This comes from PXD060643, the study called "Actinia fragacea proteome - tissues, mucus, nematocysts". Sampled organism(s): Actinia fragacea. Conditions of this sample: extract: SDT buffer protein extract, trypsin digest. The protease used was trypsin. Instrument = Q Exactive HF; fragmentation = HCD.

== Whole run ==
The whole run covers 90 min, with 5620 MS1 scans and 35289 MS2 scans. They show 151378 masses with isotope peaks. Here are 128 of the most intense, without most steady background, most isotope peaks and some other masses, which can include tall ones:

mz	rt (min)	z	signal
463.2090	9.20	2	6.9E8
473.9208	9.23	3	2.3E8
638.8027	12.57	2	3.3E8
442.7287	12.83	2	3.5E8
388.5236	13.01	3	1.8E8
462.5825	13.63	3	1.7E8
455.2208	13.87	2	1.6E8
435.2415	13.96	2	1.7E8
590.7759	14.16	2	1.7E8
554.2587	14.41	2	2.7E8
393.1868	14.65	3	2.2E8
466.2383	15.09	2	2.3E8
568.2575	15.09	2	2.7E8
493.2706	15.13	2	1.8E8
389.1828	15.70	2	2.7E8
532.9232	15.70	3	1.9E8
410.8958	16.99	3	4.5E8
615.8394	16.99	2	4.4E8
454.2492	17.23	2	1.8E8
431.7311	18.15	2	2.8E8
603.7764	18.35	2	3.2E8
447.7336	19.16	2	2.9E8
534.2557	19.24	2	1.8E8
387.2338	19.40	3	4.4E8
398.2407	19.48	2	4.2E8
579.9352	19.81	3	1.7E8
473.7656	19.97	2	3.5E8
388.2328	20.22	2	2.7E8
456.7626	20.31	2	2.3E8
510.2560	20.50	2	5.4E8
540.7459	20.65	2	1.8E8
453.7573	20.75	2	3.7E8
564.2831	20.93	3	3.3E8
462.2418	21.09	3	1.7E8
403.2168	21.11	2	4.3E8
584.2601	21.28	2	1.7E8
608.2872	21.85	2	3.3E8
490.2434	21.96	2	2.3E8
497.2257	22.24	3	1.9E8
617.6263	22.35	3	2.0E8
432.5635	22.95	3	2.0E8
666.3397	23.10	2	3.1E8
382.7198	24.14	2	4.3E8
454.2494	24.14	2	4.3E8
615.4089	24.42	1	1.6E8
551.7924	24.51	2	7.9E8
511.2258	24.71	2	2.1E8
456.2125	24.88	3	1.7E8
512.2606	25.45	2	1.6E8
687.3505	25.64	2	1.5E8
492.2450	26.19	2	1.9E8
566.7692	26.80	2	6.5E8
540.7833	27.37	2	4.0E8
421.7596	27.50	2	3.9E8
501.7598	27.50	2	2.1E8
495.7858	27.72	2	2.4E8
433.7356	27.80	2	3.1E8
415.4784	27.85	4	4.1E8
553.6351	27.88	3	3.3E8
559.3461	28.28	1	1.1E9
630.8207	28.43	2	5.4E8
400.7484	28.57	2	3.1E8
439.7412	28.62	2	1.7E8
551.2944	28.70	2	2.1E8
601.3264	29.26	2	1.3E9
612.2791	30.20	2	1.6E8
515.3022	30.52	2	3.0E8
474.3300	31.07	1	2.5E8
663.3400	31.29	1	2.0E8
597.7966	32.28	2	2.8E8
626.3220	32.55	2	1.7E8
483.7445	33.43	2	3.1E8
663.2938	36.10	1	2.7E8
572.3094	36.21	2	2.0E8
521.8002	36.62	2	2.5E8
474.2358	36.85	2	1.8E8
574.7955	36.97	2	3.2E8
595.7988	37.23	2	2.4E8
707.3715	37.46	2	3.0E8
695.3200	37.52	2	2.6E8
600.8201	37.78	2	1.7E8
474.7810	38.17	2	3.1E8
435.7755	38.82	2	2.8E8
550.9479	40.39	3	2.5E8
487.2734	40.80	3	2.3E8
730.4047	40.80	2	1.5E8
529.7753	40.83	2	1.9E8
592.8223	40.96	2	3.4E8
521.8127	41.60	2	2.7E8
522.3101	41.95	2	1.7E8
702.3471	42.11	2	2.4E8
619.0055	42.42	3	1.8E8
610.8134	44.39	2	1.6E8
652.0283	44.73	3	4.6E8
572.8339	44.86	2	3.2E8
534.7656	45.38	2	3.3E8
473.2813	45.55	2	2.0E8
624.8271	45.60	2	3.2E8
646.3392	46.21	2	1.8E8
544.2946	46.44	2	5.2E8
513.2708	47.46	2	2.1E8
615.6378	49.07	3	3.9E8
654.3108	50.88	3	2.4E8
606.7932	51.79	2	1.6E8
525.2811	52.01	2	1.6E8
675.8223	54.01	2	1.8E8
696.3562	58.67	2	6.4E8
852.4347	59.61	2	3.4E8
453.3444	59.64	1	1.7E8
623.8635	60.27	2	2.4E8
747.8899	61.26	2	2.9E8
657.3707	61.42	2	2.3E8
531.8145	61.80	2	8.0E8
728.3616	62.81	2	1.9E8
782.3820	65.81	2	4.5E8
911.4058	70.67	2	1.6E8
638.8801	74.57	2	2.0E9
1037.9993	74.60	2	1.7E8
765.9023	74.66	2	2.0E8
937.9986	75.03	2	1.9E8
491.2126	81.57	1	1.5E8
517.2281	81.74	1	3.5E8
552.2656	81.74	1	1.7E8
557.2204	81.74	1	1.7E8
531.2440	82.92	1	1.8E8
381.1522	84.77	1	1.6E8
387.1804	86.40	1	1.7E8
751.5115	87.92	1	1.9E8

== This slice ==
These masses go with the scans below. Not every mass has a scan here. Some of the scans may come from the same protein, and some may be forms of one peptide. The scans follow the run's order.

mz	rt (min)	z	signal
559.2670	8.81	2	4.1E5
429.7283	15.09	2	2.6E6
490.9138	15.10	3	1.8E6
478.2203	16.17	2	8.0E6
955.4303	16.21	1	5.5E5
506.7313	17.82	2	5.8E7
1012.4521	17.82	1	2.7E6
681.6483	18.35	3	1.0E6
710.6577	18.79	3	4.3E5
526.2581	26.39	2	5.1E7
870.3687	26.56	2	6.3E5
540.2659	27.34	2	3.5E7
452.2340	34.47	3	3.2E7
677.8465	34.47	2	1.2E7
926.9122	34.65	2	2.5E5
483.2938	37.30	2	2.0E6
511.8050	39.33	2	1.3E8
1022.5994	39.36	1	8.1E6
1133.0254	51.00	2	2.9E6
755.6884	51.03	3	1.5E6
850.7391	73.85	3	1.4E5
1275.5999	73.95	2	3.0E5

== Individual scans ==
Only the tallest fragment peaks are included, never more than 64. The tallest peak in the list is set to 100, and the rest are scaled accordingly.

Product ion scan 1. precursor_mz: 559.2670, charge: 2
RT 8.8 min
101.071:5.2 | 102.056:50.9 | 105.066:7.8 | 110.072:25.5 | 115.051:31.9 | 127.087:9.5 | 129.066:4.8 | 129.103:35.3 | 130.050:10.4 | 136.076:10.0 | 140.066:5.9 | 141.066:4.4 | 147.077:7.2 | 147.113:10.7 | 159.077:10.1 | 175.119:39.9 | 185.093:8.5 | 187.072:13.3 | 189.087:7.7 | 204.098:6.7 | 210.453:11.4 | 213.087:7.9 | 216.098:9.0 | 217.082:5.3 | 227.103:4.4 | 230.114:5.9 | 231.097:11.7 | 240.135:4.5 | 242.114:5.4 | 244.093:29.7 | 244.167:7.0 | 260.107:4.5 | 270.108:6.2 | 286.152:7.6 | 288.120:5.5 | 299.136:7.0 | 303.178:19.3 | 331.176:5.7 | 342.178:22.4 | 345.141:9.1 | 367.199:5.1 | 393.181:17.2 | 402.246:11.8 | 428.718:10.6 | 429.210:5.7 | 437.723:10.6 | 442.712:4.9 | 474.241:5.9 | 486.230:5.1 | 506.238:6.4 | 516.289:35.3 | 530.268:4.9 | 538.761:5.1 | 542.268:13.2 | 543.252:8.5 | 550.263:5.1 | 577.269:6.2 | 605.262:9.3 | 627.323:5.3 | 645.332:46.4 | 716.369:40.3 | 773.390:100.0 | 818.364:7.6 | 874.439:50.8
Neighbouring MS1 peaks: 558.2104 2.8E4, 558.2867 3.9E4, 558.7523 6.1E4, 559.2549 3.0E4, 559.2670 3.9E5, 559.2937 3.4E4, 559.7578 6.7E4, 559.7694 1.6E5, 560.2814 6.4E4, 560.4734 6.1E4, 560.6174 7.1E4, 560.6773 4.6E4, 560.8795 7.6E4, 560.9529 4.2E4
Assigned peaks: 175.119 = y1 +R, 303.178 = y2 +Q, 402.246 = y3 +V, 516.289 = y4 +N, 645.332 = y5 +E, 716.369 = y6 +A, 773.390 = y7 +G, 874.439 = y8 +T, 437.723 = y8 2+, 115.051 = b2 +GG, 244.093 = b3 +E, 345.141 = b4 +T, 286.152 = y2-NH3, 627.323 = y5-H2O, 428.718 = y8-H2O 2+, 429.210 = y8-NH3 2+, 216.098 = a3, 550.263 = precursor-H2O 2+, 129.066 = internal-GA, 141.066 = internal-TG-H2O, 159.077 = internal-TG, 187.072 = internal-GE, 213.087 = internal-ET-H2O, 230.114 = internal-TGA, 231.097 = internal-ET, 270.108 = internal-GET-H2O, 288.120 = internal-GET, 342.178 = internal-NVQ, 101.071 = imm. Q, 102.056 = imm. E
Assignment: GGETGAENVQR
Match confidence: 0.99
Other candidates: nothing close
From: Myophilin-like (LOC116290245, A0A6P8HDH6, Actinia tenebrosa)

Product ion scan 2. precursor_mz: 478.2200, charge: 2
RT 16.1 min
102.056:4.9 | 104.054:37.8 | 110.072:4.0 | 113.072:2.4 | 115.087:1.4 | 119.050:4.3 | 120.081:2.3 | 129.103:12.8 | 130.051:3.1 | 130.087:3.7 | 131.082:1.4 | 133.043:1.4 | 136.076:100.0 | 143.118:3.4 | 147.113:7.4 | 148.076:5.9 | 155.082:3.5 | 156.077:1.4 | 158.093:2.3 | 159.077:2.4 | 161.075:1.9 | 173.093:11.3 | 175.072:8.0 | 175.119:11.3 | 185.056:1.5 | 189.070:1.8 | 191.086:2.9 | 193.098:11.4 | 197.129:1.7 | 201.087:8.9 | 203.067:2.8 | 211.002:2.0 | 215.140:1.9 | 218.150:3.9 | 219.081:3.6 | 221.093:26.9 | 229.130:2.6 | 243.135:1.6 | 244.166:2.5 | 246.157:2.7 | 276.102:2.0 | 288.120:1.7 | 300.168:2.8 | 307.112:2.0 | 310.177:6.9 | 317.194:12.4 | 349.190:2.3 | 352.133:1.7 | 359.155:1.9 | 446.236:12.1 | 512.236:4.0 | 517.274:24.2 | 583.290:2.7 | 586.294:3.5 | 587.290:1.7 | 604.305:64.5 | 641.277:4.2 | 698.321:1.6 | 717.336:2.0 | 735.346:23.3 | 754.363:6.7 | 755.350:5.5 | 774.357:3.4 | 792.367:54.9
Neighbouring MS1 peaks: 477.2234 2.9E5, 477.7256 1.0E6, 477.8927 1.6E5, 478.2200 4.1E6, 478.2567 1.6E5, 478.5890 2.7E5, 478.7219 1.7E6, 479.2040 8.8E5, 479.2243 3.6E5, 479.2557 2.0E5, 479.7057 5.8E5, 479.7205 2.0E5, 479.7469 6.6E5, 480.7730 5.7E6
Assigned peaks: 175.119 = y1 +R, 246.157 = y2 +A, 317.194 = y3 +A, 446.236 = y4 +E, 517.274 = y5 +A, 604.305 = y6 +S, 735.346 = y7 +M, 792.367 = y8 +G, 221.093 = b2 +YG, 352.133 = b3 +M, 158.093 = y1-NH3, 229.130 = y2-NH3, 300.168 = y3-NH3, 586.294 = y6-H2O, 717.336 = y7-H2O, 774.357 = y8-H2O, 193.098 = a2, 131.082 = internal-SA-CO, 159.077 = internal-SA, 161.075 = internal-GM-CO, 173.093 = internal-AE-CO, 189.070 = internal-GM, 191.086 = internal-MS-CO, 201.087 = internal-AE, 219.081 = internal-MS, 276.102 = internal-GMS, 288.120 = internal-SAE, 359.155 = internal-SAEA, 102.056 = imm. E, 104.054 = imm. M, 136.076 = imm. Y
Assignment: YGMSAEAAR
Match confidence: 0.99
Other candidates: nothing close
From: Myophilin-like (LOC116290245, A0A6P8HDH6, Actinia tenebrosa)

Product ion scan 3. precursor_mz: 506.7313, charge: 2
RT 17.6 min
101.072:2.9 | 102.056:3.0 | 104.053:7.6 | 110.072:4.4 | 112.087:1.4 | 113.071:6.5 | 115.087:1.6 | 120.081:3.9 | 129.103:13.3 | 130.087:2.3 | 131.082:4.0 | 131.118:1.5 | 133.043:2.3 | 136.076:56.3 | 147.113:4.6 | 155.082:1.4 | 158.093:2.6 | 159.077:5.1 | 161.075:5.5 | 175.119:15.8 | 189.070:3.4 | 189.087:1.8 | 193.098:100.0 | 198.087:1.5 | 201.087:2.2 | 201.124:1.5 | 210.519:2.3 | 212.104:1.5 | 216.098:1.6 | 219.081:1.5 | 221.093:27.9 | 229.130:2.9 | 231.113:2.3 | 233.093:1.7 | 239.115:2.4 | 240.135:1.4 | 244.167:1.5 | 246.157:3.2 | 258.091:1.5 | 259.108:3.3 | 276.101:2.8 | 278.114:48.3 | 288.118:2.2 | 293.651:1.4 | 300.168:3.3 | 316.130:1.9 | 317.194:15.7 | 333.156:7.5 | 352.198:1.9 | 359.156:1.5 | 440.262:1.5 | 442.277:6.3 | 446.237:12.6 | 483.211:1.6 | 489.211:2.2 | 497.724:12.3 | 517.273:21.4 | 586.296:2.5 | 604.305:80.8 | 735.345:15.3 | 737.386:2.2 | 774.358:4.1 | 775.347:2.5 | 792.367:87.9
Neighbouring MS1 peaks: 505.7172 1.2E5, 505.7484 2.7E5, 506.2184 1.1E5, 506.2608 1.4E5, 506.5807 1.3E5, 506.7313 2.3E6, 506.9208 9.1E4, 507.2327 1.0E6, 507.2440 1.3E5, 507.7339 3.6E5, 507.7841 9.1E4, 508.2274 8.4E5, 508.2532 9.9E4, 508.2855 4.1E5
Against scan 2, this peptide measures about 57.02 Da heavier. Shared peaks include scan 2's y1, y2, y3, y4, y5, y6, y7 and y8. Shifted by that mass: scan 2's b2 to 278.114 (b3 here).
Assigned peaks: 175.119 = y1 +R, 246.157 = y2 +A, 317.194 = y3 +A, 446.237 = y4 +E, 517.273 = y5 +A, 604.305 = y6 +S, 735.345 = y7 +M, 792.367 = y8 +G, 221.093 = b2 +GY, 278.114 = b3 +G, 158.093 = y1-NH3, 229.130 = y2-NH3, 300.168 = y3-NH3, 586.296 = y6-H2O, 293.651 = y6-H2O 2+, 774.358 = y8-H2O, 775.347 = y8-NH3, 193.098 = a2, 497.724 = precursor-H2O 2+, 131.082 = internal-SA-CO, 159.077 = internal-SA, 161.075 = internal-GM-CO, 189.070 = internal-GM, 201.087 = internal-AE, 219.081 = internal-MS, 258.091 = internal-GMS-H2O, 276.101 = internal-GMS, 288.118 = internal-SAE, 359.156 = internal-SAEA, 102.056 = imm. E, 104.053 = imm. M, 112.087 = imm. R-NH3, 136.076 = imm. Y
Assignment: GYGMSAEAAR
Match confidence: 0.99
Other candidates: nothing close
From: Myophilin-like (LOC116290245, A0A6P8HDH6, Actinia tenebrosa)

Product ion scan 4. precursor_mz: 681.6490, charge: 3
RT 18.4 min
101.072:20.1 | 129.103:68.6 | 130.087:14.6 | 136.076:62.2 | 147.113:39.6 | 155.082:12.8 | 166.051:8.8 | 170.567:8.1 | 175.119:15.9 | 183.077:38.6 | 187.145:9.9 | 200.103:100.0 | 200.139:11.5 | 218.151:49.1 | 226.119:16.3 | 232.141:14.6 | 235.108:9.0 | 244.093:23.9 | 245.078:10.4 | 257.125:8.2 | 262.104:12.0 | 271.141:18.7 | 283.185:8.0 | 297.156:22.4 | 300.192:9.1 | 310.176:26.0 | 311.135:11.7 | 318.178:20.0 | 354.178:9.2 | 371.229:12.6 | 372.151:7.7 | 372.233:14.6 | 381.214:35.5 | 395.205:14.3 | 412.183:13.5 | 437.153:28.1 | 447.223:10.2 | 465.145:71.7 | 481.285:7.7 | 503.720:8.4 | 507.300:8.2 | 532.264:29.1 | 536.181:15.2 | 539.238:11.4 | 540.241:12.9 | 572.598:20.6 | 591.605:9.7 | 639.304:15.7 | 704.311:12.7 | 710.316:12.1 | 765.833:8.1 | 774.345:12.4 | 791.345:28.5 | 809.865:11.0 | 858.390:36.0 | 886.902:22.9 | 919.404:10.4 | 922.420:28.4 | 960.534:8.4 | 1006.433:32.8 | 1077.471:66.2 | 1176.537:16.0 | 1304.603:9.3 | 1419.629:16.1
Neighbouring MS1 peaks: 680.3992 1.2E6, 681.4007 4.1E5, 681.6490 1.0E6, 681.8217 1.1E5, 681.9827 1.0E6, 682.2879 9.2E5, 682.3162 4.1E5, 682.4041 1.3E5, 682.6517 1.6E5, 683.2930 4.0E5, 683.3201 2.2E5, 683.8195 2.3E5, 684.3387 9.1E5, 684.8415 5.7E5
Assigned peaks: 175.119 = y1 +R, 232.141 = y2 +G, 395.205 = y3 +Y, 532.264 = y4 +H, 704.311 = y6 +GD, 791.345 = y7 +S, 919.404 = y8 +Q, 1006.433 = y9 +S, 503.720 = y9 2+, 1077.471 = y10 +A, 539.238 = y10 2+, 1176.537 = y11 +V, 1304.603 = y12 +Q, 1419.629 = y13 +D, 710.316 = y13 2+, 774.345 = y14 2+ +Q, 809.865 = y15 2+ +A, 858.390 = y16 2+ +P, 886.902 = y17 2+ +G, 591.605 = y17 3+, 922.420 = y18 2+ +A, 200.103 = b2 +AQ, 271.141 = b3 +A, 765.833 = y14-NH3 2+, 183.077 = b2-NH3, 311.135 = b4-NH3, 155.082 = internal-GP, 226.119 = internal-AGP, 244.093 = internal-QD, 257.125 = internal-QAG, 297.156 = internal-PAQ, 354.178 = internal-QAGP, 372.151 = internal-QDQ, 412.183 = internal-PAQD, 540.241 = internal-PAQDQ, 101.072 = imm. Q, 136.076 = imm. Y
Assignment: AQAGPAQDQVASQSGDHYGR
Match confidence: 0.99
Other candidates: nothing close
From: Myophilin-like (LOC116290245, A0A6P8HDH6, Actinia tenebrosa)

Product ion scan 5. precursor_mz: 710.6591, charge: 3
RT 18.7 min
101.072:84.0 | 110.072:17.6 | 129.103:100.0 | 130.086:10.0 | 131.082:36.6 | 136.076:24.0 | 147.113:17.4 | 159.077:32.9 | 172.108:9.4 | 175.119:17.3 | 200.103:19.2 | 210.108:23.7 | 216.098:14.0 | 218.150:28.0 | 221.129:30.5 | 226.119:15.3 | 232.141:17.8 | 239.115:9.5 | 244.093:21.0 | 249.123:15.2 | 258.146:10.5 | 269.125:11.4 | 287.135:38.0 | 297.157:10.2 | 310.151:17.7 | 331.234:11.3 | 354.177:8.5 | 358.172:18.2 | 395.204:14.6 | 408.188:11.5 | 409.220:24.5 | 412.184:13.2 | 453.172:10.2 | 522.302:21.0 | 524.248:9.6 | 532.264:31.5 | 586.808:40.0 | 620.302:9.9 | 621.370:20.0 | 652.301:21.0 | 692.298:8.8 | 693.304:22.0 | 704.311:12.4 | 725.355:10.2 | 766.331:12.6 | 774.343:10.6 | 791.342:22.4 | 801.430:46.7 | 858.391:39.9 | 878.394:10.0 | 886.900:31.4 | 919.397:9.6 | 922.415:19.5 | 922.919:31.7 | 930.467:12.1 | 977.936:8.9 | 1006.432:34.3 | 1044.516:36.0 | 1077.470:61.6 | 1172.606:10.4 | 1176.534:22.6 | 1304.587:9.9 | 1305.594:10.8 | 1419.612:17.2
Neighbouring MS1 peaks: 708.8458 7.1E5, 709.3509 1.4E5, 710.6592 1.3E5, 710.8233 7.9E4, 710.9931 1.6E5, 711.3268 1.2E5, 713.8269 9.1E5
Relative to scan 4, this peptide measures about 87.03 Da heavier. Shared peaks include that scan's y10, y11, y12, y13, y14 2+, y16 2+, y17 2+ and y18 2+. Shifted by that mass: scan 4's b2 to 287.135 (b3 here), b3 to 358.172 (b4 here).
Assigned peaks: 175.119 = y1 +R, 232.141 = y2 +G, 395.204 = y3 +Y, 532.264 = y4 +H, 704.311 = y6 +GD, 791.342 = y7 +S, 919.397 = y8 +Q, 1006.432 = y9 +S, 1077.470 = y10 +A, 1176.534 = y11 +V, 1304.587 = y12 +Q, 1419.612 = y13 +D, 774.343 = y14 2+ +Q, 858.391 = y16 2+ +PA, 886.900 = y17 2+ +G, 922.415 = y18 2+ +A, 159.077 = b2 +SA, 287.135 = b3 +Q, 358.172 = b4 +A, 878.394 = y17-NH3 2+, 977.936 = y19-NH3 2+, 269.125 = b3-H2O, 131.082 = a2, 172.108 = internal-AQ-CO, 200.103 = internal-AQ, 216.098 = internal-SQ, 226.119 = internal-AGP, 244.093 = internal-QD, 258.146 = internal-VAS, 297.157 = internal-PAQ, 354.177 = internal-QAGP, 412.184 = internal-PAQD, 101.072 = imm. Q, 110.072 = imm. H, 136.076 = imm. Y, 922.919 = y18 2+ isotope, 1305.594 = y12 isotope
Assignment: SAQAGPAQDQVASQSGDHYGR
Match confidence: 0.99
Other candidates: nothing close
From: Myophilin-like (LOC116290245, A0A6P8HDH6, Actinia tenebrosa)

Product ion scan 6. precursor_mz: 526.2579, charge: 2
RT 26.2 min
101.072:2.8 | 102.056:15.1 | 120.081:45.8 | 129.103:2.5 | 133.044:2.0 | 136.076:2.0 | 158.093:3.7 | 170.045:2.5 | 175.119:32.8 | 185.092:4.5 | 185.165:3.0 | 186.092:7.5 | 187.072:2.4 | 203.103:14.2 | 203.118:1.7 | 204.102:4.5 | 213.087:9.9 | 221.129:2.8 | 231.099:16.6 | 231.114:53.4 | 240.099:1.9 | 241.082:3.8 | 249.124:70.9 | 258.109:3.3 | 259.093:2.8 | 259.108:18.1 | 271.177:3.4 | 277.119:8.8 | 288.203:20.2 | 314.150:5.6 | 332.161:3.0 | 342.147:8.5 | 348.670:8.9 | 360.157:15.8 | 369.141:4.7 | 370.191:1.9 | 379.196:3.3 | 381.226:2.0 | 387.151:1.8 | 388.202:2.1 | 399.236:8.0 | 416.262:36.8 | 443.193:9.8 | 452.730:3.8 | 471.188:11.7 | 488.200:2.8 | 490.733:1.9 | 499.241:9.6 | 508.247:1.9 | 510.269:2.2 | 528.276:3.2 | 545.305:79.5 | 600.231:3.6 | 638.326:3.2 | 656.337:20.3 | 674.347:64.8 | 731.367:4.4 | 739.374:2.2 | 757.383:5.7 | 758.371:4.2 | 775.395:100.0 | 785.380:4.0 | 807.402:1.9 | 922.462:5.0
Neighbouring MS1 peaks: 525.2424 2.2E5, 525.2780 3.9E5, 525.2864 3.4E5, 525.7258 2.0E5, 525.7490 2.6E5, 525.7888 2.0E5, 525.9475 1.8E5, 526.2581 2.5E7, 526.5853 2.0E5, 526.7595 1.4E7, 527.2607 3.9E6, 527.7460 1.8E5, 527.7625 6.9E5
Assigned peaks: nothing assigned
Assignment: no confident match

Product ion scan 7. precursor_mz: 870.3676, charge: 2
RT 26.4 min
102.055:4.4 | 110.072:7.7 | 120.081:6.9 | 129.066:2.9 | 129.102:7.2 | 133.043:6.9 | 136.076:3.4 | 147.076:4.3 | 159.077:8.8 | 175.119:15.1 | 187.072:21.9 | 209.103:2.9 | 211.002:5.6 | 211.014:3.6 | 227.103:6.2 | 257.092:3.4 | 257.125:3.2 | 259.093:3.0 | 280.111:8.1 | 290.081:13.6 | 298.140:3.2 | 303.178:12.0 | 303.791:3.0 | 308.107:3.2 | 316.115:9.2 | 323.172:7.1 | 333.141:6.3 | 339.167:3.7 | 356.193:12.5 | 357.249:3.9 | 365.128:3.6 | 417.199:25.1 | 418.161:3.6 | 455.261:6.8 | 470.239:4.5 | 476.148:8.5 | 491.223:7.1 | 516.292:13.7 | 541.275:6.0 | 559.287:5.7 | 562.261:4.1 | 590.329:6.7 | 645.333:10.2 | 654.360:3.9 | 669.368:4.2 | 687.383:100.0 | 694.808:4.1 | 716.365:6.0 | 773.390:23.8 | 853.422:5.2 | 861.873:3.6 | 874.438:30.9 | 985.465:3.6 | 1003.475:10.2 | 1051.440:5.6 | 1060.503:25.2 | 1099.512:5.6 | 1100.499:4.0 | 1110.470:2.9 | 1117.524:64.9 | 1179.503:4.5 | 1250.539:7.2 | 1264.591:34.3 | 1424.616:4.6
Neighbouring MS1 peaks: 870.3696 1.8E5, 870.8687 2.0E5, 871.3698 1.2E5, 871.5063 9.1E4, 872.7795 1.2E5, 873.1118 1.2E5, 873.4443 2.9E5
Against scan 1, the neutral mass is about 622.20 Da heavier. The peaks in common include that scan's y1, y2, y4, y5, y6, y7 and y8.
Assigned peaks: 175.119 = y1 +R, 303.178 = y2 +Q, 516.292 = y4 +NV, 645.333 = y5 +E, 716.365 = y6 +A, 773.390 = y7 +G, 874.438 = y8 +T, 1003.475 = y9 +E, 1060.503 = y10 +G, 1117.524 = y11 +G, 1264.591 = y12 +F, 1424.616 = y13 +C[Carbamidomethyl], 187.072 = b2 +GE, 316.115 = b3 +E, 476.148 = b4 +C[Carbamidomethyl], 985.465 = y9-H2O, 1099.512 = y11-H2O, 1100.499 = y11-NH3, 159.077 = a2, 129.066 = internal-GA, 259.093 = internal-EE, 280.111 = internal-C[Carbamidomethyl]F-CO, 290.081 = internal-EC[Carbamidomethyl], 308.107 = internal-C[Carbamidomethyl]F, 365.128 = internal-C[Carbamidomethyl]FG, 102.055 = imm. E, 120.081 = imm. F, 133.043 = imm. C(cam)
Assignment: GEEC[Carbamidomethyl]FGGETGAENVQR
Match confidence: 0.99
Other candidates: nothing close
From: Myophilin-like (LOC116290245, A0A6P8HDH6, Actinia tenebrosa)

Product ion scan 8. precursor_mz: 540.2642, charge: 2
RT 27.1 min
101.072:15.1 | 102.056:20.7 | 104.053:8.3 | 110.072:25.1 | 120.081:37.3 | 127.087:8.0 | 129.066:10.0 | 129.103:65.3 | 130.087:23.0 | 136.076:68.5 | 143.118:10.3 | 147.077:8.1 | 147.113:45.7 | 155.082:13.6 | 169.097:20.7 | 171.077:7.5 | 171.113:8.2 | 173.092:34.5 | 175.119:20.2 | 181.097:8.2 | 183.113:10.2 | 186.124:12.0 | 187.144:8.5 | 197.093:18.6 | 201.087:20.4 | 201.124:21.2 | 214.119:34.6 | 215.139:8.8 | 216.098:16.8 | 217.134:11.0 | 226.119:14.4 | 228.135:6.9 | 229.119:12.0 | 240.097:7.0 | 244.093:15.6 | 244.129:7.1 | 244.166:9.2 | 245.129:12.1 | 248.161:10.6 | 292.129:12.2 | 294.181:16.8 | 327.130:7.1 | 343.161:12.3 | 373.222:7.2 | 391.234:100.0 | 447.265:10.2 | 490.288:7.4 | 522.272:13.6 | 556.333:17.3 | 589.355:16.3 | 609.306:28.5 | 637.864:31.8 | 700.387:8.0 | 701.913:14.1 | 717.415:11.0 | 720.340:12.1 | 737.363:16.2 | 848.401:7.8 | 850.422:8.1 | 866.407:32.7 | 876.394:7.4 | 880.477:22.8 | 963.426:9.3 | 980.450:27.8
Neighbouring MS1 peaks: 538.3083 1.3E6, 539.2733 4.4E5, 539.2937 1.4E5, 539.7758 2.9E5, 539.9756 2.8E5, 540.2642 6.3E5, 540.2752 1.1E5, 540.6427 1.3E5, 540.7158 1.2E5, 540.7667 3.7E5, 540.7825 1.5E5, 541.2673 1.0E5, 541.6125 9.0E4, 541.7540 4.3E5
Assigned peaks: 147.113 = y1 +K, 294.181 = y2 +F, 391.234 = y3 +P, 522.272 = y4 +M, 609.306 = y5 +S, 737.363 = y6 +Q, 866.407 = y7 +E, 980.450 = y8 +N, 214.119 = b2 +VN, 343.161 = b3 +E, 129.103 = y1-H2O, 130.087 = y1-NH3, 373.222 = y3-H2O, 720.340 = y6-NH3, 848.401 = y7-H2O, 963.426 = y8-NH3, 197.093 = b2-NH3, 186.124 = a2, 101.072 = imm. Q, 102.056 = imm. E, 104.053 = imm. M, 120.081 = imm. F
Assignment: VNEQSMPFK
Match confidence: 0.99
Other candidates: nothing close
From: Myophilin-like (LOC116290245, A0A6P8HDH6, Actinia tenebrosa)
Another precursor seems to contribute: AEYQVEITK [z=2] - 201.087 = b2, 248.161 = y2, 490.288 = y4, 589.355 = y5, 717.415 = y6, 880.477 = y7

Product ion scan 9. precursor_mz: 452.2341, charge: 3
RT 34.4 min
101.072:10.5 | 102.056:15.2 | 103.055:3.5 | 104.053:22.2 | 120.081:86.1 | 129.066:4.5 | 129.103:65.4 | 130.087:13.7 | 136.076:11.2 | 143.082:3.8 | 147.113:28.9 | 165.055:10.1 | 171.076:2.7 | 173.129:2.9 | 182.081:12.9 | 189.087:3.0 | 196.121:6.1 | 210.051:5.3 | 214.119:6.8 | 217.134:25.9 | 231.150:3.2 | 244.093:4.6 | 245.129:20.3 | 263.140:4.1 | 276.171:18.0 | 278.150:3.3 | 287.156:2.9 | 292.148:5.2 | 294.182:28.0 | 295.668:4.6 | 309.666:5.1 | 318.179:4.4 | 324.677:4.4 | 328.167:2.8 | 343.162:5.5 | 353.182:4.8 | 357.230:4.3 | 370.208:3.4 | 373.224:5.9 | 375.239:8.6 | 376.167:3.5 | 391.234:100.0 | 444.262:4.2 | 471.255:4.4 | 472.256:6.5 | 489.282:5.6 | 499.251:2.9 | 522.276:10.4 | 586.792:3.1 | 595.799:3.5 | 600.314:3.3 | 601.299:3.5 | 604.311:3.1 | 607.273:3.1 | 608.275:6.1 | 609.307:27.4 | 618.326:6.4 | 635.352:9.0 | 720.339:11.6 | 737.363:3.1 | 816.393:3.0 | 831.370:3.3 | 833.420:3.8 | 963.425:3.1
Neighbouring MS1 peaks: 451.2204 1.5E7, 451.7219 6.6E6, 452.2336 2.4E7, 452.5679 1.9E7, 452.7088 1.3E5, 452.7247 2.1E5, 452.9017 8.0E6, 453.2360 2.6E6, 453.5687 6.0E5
Compared with scan 8, the neutral mass is about 275.17 Da heavier. Shared peaks include that scan's y1, y2, y3, y4, y5 and y6. Moved by the same mass: that scan's b2 to 489.282 (b4 here), b3 to 618.326 (b5 here).
Assigned peaks: 147.113 = y1 +K, 294.182 = y2 +F, 391.234 = y3 +P, 196.121 = y3 2+, 522.276 = y4 +M, 609.307 = y5 +S, 737.363 = y6 +Q, 604.311 = y10 2+, 276.171 = b2 +FK, 375.239 = b3 +V, 489.282 = b4 +N, 618.326 = b5 +E, 309.666 = b5 2+, 833.420 = b7 +QS, 129.103 = y1-H2O, 130.087 = y1-NH3, 373.224 = y3-H2O, 720.339 = y6-NH3, 963.425 = y8-NH3, 595.799 = y10-NH3 2+, 357.230 = b3-H2O, 472.256 = b4-NH3, 600.314 = b5-H2O, 601.299 = b5-NH3, 816.393 = b7-NH3, 214.119 = internal-VN, 217.134 = internal-PF-CO, 244.093 = internal-NE, 245.129 = internal-PF, 343.162 = internal-VNE, 376.167 = internal-MPF, 471.255 = internal-KVNE, 101.072 = imm. Q, 102.056 = imm. E, 104.053 = imm. M, 120.081 = imm. F
Assignment: FKVNEQSMPFK
Match confidence: 0.99
Other candidates: nothing close
From: Myophilin-like (LOC116290245, A0A6P8HDH6, Actinia tenebrosa)

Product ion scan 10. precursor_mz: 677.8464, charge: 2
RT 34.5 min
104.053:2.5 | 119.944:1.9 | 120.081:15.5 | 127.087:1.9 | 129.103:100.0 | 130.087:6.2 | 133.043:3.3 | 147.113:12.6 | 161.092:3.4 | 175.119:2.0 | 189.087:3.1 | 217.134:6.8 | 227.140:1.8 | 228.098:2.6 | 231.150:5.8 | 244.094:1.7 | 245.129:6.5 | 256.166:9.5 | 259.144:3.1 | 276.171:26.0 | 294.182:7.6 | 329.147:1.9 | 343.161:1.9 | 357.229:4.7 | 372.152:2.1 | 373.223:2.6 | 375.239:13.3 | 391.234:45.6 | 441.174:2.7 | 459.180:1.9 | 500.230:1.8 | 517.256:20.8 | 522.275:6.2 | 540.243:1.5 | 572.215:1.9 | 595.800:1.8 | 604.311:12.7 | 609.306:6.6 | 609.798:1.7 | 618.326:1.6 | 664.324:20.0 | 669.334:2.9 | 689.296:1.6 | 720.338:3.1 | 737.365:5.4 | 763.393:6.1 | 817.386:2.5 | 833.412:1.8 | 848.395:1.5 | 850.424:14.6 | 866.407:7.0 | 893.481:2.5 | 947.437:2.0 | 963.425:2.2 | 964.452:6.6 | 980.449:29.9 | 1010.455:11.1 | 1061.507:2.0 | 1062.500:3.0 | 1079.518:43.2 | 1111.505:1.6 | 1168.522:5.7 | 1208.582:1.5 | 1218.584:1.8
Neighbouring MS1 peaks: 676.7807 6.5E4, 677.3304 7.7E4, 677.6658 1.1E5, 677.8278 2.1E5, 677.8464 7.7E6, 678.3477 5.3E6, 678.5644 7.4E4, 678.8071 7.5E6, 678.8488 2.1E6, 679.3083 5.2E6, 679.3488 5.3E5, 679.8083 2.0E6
The same neutral mass as scan 9, at another charge and at about the same time. The peaks in common include scan 9's b7, y1, y2, y3, y4, y5, y6 and y10 2+.
Assigned peaks: 147.113 = y1 +K, 294.182 = y2 +F, 391.234 = y3 +P, 522.275 = y4 +M, 609.306 = y5 +S, 737.365 = y6 +Q, 866.407 = y7 +E, 980.449 = y8 +N, 1079.518 = y9 +V, 604.311 = y10 2+ +K, 276.171 = b2 +FK, 375.239 = b3 +V, 618.326 = b5 +NE, 833.412 = b7 +QS, 964.452 = b8 +M, 1061.507 = b9 +P, 1208.582 = b10 +F, 129.103 = y1-H2O, 130.087 = y1-NH3, 373.223 = y3-H2O, 720.338 = y6-NH3, 848.395 = y7-H2O, 963.425 = y8-NH3, 1062.500 = y9-NH3, 595.800 = y10-NH3 2+, 259.144 = b2-NH3, 357.229 = b3-H2O, 947.437 = b8-NH3, 669.334 = precursor-NH3 2+, 217.134 = internal-PF-CO, 244.094 = internal-NE, 245.129 = internal-PF, 343.161 = internal-VNE, 372.152 = internal-NEQ, 459.180 = internal-NEQS, 104.053 = imm. M, 120.081 = imm. F
Assignment: FKVNEQSMPFK
Match confidence: 0.99
Other candidates: nothing close
From: Myophilin-like (LOC116290245, A0A6P8HDH6, Actinia tenebrosa)

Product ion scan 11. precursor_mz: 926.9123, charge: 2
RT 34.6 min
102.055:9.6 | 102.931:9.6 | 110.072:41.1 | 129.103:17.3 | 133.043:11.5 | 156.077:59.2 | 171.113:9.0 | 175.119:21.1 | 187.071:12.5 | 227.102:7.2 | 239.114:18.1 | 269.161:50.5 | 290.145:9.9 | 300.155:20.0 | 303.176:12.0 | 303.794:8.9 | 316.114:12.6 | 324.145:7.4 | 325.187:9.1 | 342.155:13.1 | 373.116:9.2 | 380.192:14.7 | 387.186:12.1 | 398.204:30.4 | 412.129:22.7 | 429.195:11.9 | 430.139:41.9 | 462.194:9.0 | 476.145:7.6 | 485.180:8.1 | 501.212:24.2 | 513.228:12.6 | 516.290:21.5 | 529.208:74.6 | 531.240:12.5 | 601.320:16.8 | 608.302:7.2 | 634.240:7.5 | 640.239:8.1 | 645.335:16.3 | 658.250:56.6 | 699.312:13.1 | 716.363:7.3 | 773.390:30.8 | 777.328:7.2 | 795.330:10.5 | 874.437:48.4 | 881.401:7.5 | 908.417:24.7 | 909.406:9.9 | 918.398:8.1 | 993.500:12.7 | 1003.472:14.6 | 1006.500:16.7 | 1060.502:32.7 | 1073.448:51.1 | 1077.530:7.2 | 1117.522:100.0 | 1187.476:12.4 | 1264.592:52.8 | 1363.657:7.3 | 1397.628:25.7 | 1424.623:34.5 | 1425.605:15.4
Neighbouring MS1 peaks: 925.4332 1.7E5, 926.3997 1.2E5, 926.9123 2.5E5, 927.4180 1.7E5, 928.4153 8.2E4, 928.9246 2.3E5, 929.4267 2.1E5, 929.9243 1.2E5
Compared with scan 7, this peptide measures about 113.09 Da heavier. The peaks in common include scan 7's y6, y7, y8, y9, y10, y11, y12 and y13. Shifted by that mass: scan 7's b2 to 300.155 (b3 here), b3 to 429.195 (b4 here).
Assigned peaks: 175.119 = y1 +R, 303.176 = y2 +Q, 516.290 = y4 +NV, 645.335 = y5 +E, 716.363 = y6 +A, 773.390 = y7 +G, 874.437 = y8 +T, 1003.472 = y9 +E, 1060.502 = y10 +G, 1117.522 = y11 +G, 1264.592 = y12 +F, 1424.623 = y13 +C[Carbamidomethyl], 777.328 = y14 2+ +E, 171.113 = b2 +LG, 300.155 = b3 +E, 429.195 = b4 +E, 918.398 = precursor-NH3 2+, 316.114 = internal-GEE, 476.145 = internal-GEEC[Carbamidomethyl], 102.055 = imm. E, 133.043 = imm. C(cam)
Assignment: LGEEC[Carbamidomethyl]FGGETGAENVQR
Match confidence: 0.99
Other candidates: nothing close
From: Myophilin-like (LOC116290245, A0A6P8HDH6, Actinia tenebrosa)

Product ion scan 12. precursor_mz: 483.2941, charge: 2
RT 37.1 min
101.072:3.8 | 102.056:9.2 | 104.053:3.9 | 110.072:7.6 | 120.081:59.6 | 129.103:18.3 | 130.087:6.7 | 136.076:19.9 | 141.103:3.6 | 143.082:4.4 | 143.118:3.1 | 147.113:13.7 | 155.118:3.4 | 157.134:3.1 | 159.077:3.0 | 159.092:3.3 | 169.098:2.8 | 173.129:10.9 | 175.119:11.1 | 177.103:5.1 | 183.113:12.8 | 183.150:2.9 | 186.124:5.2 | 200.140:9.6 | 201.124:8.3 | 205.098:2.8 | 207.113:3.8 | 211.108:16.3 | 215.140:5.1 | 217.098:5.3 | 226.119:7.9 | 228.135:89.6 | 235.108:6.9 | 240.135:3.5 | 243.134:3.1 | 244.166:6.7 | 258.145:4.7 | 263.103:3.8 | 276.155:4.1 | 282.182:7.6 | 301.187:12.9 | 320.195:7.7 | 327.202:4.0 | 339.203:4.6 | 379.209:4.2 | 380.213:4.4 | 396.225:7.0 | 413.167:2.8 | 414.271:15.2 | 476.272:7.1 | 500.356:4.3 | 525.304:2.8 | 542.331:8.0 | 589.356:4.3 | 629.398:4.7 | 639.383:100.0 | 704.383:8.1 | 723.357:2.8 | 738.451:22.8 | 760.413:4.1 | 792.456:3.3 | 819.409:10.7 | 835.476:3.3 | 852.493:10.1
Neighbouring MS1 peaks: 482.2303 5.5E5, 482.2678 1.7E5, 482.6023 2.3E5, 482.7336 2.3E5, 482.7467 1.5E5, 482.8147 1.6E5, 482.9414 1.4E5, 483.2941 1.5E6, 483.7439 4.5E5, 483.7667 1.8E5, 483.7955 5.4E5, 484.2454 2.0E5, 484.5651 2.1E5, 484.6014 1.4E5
Assigned peaks: 147.113 = y1 +K, 244.166 = y2 +P, 301.187 = y3 +G, 414.271 = y4 +L, 542.331 = y5 +Q, 639.383 = y6 +P, 320.195 = y6 2+, 738.451 = y7 +V, 852.493 = y8 +N, 228.135 = b2 +LN, 327.202 = b3 +V, 129.103 = y1-H2O, 130.087 = y1-NH3, 525.304 = y5-NH3, 835.476 = y8-NH3, 211.108 = b2-NH3, 200.140 = a2, 226.119 = internal-PQ, 339.203 = internal-PQL, 396.225 = internal-PQLG, 101.072 = imm. Q
Assignment: LNVPQLGPK
Match confidence: 0.99
Other candidates: nothing close
From: Myophilin-like (LOC116290245, A0A6P8HDH6, Actinia tenebrosa)

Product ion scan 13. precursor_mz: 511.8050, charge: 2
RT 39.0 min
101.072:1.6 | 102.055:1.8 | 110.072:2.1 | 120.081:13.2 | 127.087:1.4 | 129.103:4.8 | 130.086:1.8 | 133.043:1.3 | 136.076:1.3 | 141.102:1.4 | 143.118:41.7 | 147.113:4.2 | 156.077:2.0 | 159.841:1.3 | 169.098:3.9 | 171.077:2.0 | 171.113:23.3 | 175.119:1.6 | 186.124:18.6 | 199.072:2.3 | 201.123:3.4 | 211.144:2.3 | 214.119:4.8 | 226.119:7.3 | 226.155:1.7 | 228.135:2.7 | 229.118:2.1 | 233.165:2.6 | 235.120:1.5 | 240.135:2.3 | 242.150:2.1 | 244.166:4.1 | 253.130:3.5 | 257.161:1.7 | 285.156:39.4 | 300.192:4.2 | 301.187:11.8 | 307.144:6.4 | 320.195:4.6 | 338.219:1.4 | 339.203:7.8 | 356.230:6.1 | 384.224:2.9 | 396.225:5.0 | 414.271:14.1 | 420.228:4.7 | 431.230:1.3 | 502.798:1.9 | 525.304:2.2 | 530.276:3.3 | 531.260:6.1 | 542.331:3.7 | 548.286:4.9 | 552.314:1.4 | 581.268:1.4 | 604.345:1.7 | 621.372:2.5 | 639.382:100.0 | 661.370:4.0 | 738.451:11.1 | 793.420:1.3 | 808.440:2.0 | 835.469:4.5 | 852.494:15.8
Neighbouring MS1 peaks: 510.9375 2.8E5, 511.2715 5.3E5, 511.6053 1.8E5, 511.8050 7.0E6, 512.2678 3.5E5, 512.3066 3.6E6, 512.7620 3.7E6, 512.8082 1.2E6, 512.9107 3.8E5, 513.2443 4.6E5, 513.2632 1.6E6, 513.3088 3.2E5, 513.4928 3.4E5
Relative to scan 12, the neutral mass is about 57.02 Da heavier. The peaks in common include scan 12's y2, y3, y4, y5, y6, y6 2+, y7 and y8. Moved by the same mass: that scan's b2 to 285.156 (b3 here), b3 to 384.224 (b4 here).
Assigned peaks: 147.113 = y1 +K, 244.166 = y2 +P, 301.187 = y3 +G, 414.271 = y4 +L, 542.331 = y5 +Q, 639.382 = y6 +P, 320.195 = y6 2+, 738.451 = y7 +V, 852.494 = y8 +N, 171.113 = b2 +GL, 285.156 = b3 +N, 384.224 = b4 +V, 129.103 = y1-H2O, 130.086 = y1-NH3, 226.155 = y2-H2O, 525.304 = y5-NH3, 835.469 = y8-NH3, 143.118 = a2, 257.161 = a3, 356.230 = a4, 502.798 = precursor-H2O 2+, 186.124 = internal-NV-CO, 214.119 = internal-NV, 226.119 = internal-PQ, 228.135 = internal-LN, 242.150 = internal-QL, 339.203 = internal-PQL, 396.225 = internal-PQLG, 101.072 = imm. Q
Assignment: GLNVPQLGPK
Match confidence: 0.99
Other candidates: nothing close
From: Myophilin-like (LOC116290245, A0A6P8HDH6, Actinia tenebrosa)

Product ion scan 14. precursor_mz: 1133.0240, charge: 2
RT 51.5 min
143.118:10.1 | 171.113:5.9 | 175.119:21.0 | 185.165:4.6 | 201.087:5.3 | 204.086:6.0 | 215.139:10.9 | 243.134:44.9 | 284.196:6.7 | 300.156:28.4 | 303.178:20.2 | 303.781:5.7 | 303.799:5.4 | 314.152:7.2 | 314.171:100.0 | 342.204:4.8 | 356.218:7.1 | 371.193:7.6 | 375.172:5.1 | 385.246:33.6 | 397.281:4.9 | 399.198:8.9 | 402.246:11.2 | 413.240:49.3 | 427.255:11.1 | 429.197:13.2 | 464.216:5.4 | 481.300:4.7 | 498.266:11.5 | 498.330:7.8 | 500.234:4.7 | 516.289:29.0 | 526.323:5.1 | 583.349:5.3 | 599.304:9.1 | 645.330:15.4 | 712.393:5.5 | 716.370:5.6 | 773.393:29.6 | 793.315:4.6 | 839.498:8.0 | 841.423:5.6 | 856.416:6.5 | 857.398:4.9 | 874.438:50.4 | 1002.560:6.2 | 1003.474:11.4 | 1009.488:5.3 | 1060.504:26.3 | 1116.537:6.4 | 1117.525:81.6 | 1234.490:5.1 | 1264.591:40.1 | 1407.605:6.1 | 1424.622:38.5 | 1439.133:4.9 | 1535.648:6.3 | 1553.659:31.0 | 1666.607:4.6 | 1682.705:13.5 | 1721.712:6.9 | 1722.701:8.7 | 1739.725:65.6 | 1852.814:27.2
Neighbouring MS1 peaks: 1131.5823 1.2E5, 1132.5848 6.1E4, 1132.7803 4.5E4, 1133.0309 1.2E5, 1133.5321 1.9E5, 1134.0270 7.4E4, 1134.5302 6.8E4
Compared with scan 11, this peptide measures about 412.22 Da heavier. Shared peaks include that scan's y6, y7, y8, y9, y10, y11, y12 and y13. Shifted by that mass: that scan's b2 to 583.349 (b6 here), b3 to 712.393 (b7 here), b4 to 841.423 (b8 here).
Assigned peaks: 175.119 = y1 +R, 303.178 = y2 +Q, 402.246 = y3 +V, 516.289 = y4 +N, 645.330 = y5 +E, 716.370 = y6 +A, 773.393 = y7 +G, 874.438 = y8 +T, 1003.474 = y9 +E, 1060.504 = y10 +G, 1117.525 = y11 +G, 1264.591 = y12 +F, 1424.622 = y13 +C[Carbamidomethyl], 1553.659 = y14 +E, 1682.705 = y15 +E, 1739.725 = y16 +G, 1852.814 = y17 +L, 243.134 = b2 +IE, 314.171 = b3 +A, 413.240 = b4 +V, 526.323 = b5 +L, 583.349 = b6 +G, 712.393 = b7 +E, 841.423 = b8 +E, 1407.605 = y13-NH3, 1535.648 = y14-H2O, 1721.712 = y16-H2O, 1722.701 = y16-NH3, 215.139 = a2, 385.246 = a4, 498.330 = a5, 143.118 = internal-AV-CO, 171.113 = internal-AV, 201.087 = internal-EA, 284.196 = internal-AVL, 300.156 = internal-EAV, 429.197 = internal-LGEE
Assignment: IEAVLGEEC[Carbamidomethyl]FGGETGAENVQR
Match confidence: 0.99
Other candidates: nothing close
From: Myophilin-like (LOC116290245, A0A6P8HDH6, Actinia tenebrosa)

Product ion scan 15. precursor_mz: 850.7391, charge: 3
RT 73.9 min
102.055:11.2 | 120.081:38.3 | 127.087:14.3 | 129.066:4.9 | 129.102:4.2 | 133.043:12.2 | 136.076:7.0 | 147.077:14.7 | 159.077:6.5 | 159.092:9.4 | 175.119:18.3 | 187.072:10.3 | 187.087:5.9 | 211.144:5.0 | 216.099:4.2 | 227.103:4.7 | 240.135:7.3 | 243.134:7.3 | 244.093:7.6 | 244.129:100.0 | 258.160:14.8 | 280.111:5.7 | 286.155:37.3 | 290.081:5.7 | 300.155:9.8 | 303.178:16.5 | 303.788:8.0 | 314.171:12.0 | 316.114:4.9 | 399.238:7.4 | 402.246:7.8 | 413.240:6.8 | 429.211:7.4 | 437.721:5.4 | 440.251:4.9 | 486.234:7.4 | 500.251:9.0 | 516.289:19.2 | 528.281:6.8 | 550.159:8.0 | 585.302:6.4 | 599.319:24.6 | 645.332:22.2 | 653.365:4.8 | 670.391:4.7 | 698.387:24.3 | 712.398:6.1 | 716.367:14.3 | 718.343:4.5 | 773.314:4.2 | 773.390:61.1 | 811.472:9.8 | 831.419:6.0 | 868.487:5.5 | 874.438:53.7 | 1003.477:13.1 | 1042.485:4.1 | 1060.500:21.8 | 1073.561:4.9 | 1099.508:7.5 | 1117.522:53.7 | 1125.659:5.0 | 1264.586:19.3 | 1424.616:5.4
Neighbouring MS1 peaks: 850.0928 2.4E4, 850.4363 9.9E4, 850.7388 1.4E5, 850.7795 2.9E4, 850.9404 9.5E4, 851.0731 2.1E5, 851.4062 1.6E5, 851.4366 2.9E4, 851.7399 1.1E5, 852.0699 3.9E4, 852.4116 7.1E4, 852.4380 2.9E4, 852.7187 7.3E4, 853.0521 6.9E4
Compared with scan 14, this peptide measures about 285.16 Da heavier. The peaks in common include that scan's y6, y7, y8, y9, y10, y11, y12 and y13. Moved by the same mass: that scan's b3 to 599.319 (b5 here), b4 to 698.387 (b6 here), b5 to 811.472 (b7 here).
Assigned peaks: 175.119 = y1 +R, 303.178 = y2 +Q, 402.246 = y3 +V, 516.289 = y4 +N, 645.332 = y5 +E, 716.367 = y6 +A, 773.390 = y7 +G, 874.438 = y8 +T, 437.721 = y8 2+, 1003.477 = y9 +E, 1060.500 = y10 +G, 1117.522 = y11 +G, 1264.586 = y12 +F, 1424.616 = y13 +C[Carbamidomethyl], 286.155 = b2 +VW, 399.238 = b3 +I, 528.281 = b4 +E, 599.319 = b5 +A, 698.387 = b6 +V, 811.472 = b7 +L, 868.487 = b8 +G, 429.211 = y8-NH3 2+, 1042.485 = y10-H2O, 1099.508 = y11-H2O, 258.160 = a2, 670.391 = a6, 129.066 = internal-GA, 159.077 = internal-TG, 187.072 = internal-GE, 216.099 = internal-EN-CO, 243.134 = internal-IE, 244.093 = internal-EN, 290.081 = internal-EC[Carbamidomethyl], 300.155 = internal-EAV, 314.171 = internal-IEA, 316.114 = internal-GEE, 413.240 = internal-IEAV, 500.251 = internal-WIEA, 102.055 = imm. E, 120.081 = imm. F, 133.043 = imm. C(cam), 159.092 = imm. W
Assignment: VWIEAVLGEEC[Carbamidomethyl]FGGETGAENVQR
Match confidence: 0.99
Other candidates: nothing close
From: Myophilin-like (LOC116290245, A0A6P8HDH6, Actinia tenebrosa)

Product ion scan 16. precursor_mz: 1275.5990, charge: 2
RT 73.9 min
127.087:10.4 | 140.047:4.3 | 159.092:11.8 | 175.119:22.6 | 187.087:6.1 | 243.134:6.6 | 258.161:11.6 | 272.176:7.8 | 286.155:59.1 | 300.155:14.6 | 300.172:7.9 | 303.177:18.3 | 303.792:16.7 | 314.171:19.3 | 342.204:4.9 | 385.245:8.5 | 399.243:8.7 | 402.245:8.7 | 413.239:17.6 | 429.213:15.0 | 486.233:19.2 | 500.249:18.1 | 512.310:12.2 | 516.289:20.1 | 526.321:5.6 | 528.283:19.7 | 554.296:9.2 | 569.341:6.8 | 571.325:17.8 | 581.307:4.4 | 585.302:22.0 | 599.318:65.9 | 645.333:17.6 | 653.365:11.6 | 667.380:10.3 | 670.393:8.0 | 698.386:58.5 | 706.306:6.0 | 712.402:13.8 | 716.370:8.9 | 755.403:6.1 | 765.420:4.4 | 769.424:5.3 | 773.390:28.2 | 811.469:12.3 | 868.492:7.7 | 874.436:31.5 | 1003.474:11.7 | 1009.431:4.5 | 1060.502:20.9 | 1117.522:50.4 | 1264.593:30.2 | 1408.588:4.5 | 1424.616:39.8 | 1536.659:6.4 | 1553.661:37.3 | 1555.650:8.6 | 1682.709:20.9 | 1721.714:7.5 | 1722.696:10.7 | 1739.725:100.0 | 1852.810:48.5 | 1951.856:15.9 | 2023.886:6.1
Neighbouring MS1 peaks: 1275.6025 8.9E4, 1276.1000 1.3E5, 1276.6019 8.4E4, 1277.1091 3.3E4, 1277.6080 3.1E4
Same neutral mass as scan 15, at another charge and at about the same time. Shared peaks include that scan's y6, y7, y8, y9, y10, y11, y12 and y13.
Assigned peaks: 175.119 = y1 +R, 303.177 = y2 +Q, 402.245 = y3 +V, 516.289 = y4 +N, 645.333 = y5 +E, 716.370 = y6 +A, 773.390 = y7 +G, 874.436 = y8 +T, 1003.474 = y9 +E, 1060.502 = y10 +G, 1117.522 = y11 +G, 1264.593 = y12 +F, 1424.616 = y13 +C[Carbamidomethyl], 1553.661 = y14 +E, 1682.709 = y15 +E, 1739.725 = y16 +G, 1852.810 = y17 +L, 286.155 = b2 +VW, 399.243 = b3 +I, 528.283 = b4 +E, 599.318 = b5 +A, 698.386 = b6 +V, 811.469 = b7 +L, 868.492 = b8 +G, 1721.714 = y16-H2O, 1722.696 = y16-NH3, 581.307 = b5-H2O, 258.161 = a2, 571.325 = a5, 670.393 = a6, 243.134 = internal-IE, 272.176 = internal-WI-CO, 300.155 = internal-EAV, 300.172 = internal-WI, 314.171 = internal-IEA, 413.239 = internal-IEAV, 429.213 = internal-WIE, 500.249 = internal-WIEA, 159.092 = imm. W
Assignment: VWIEAVLGEEC[Carbamidomethyl]FGGETGAENVQR
Match confidence: 0.99
Other candidates: nothing close
From: Myophilin-like (LOC116290245, A0A6P8HDH6, Actinia tenebrosa)

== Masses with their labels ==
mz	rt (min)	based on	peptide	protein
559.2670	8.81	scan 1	GGETGAENVQR	Myophilin-like (A0A6P8HDH6)
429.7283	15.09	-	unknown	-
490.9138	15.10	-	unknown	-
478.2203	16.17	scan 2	YGMSAEAAR	Myophilin-like (A0A6P8HDH6)
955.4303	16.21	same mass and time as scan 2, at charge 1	YGMSAEAAR	Myophilin-like (A0A6P8HDH6)
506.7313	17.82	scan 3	GYGMSAEAAR	Myophilin-like (A0A6P8HDH6)
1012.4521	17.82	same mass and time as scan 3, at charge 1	GYGMSAEAAR	Myophilin-like (A0A6P8HDH6)
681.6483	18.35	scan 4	AQAGPAQDQVASQSGDHYGR	Myophilin-like (A0A6P8HDH6)
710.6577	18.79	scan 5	SAQAGPAQDQVASQSGDHYGR	Myophilin-like (A0A6P8HDH6)
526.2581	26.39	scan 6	unknown	-
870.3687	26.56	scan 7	GEEC[Carbamidomethyl]FGGETGAENVQR	Myophilin-like (A0A6P8HDH6)
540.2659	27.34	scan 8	VNEQSMPFK	Myophilin-like (A0A6P8HDH6)
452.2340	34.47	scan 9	FKVNEQSMPFK	Myophilin-like (A0A6P8HDH6)
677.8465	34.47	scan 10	FKVNEQSMPFK	Myophilin-like (A0A6P8HDH6)
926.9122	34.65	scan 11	LGEEC[Carbamidomethyl]FGGETGAENVQR	Myophilin-like (A0A6P8HDH6)
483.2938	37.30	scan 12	LNVPQLGPK	Myophilin-like (A0A6P8HDH6)
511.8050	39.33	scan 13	GLNVPQLGPK	Myophilin-like (A0A6P8HDH6)
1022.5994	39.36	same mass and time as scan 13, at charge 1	GLNVPQLGPK	Myophilin-like (A0A6P8HDH6)
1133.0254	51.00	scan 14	IEAVLGEEC[Carbamidomethyl]FGGETGAENVQR	Myophilin-like (A0A6P8HDH6)
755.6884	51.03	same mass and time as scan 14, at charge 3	IEAVLGEEC[Carbamidomethyl]FGGETGAENVQR	Myophilin-like (A0A6P8HDH6)
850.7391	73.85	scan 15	VWIEAVLGEEC[Carbamidomethyl]FGGETGAENVQR	Myophilin-like (A0A6P8HDH6)
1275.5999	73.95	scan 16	VWIEAVLGEEC[Carbamidomethyl]FGGETGAENVQR	Myophilin-like (A0A6P8HDH6)

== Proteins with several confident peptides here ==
- Scans 1, 2, 3, 4, 5, 7, 8, 9, 10, 11, 12, 13, 14, 15 and 16: 13 peptides of Myophilin-like (LOC116290245, A0A6P8HDH6, Actinia tenebrosa). These scans cover residues 7-16, 32-54, 73-83, 136-145 and 167-187 of its 196 residues.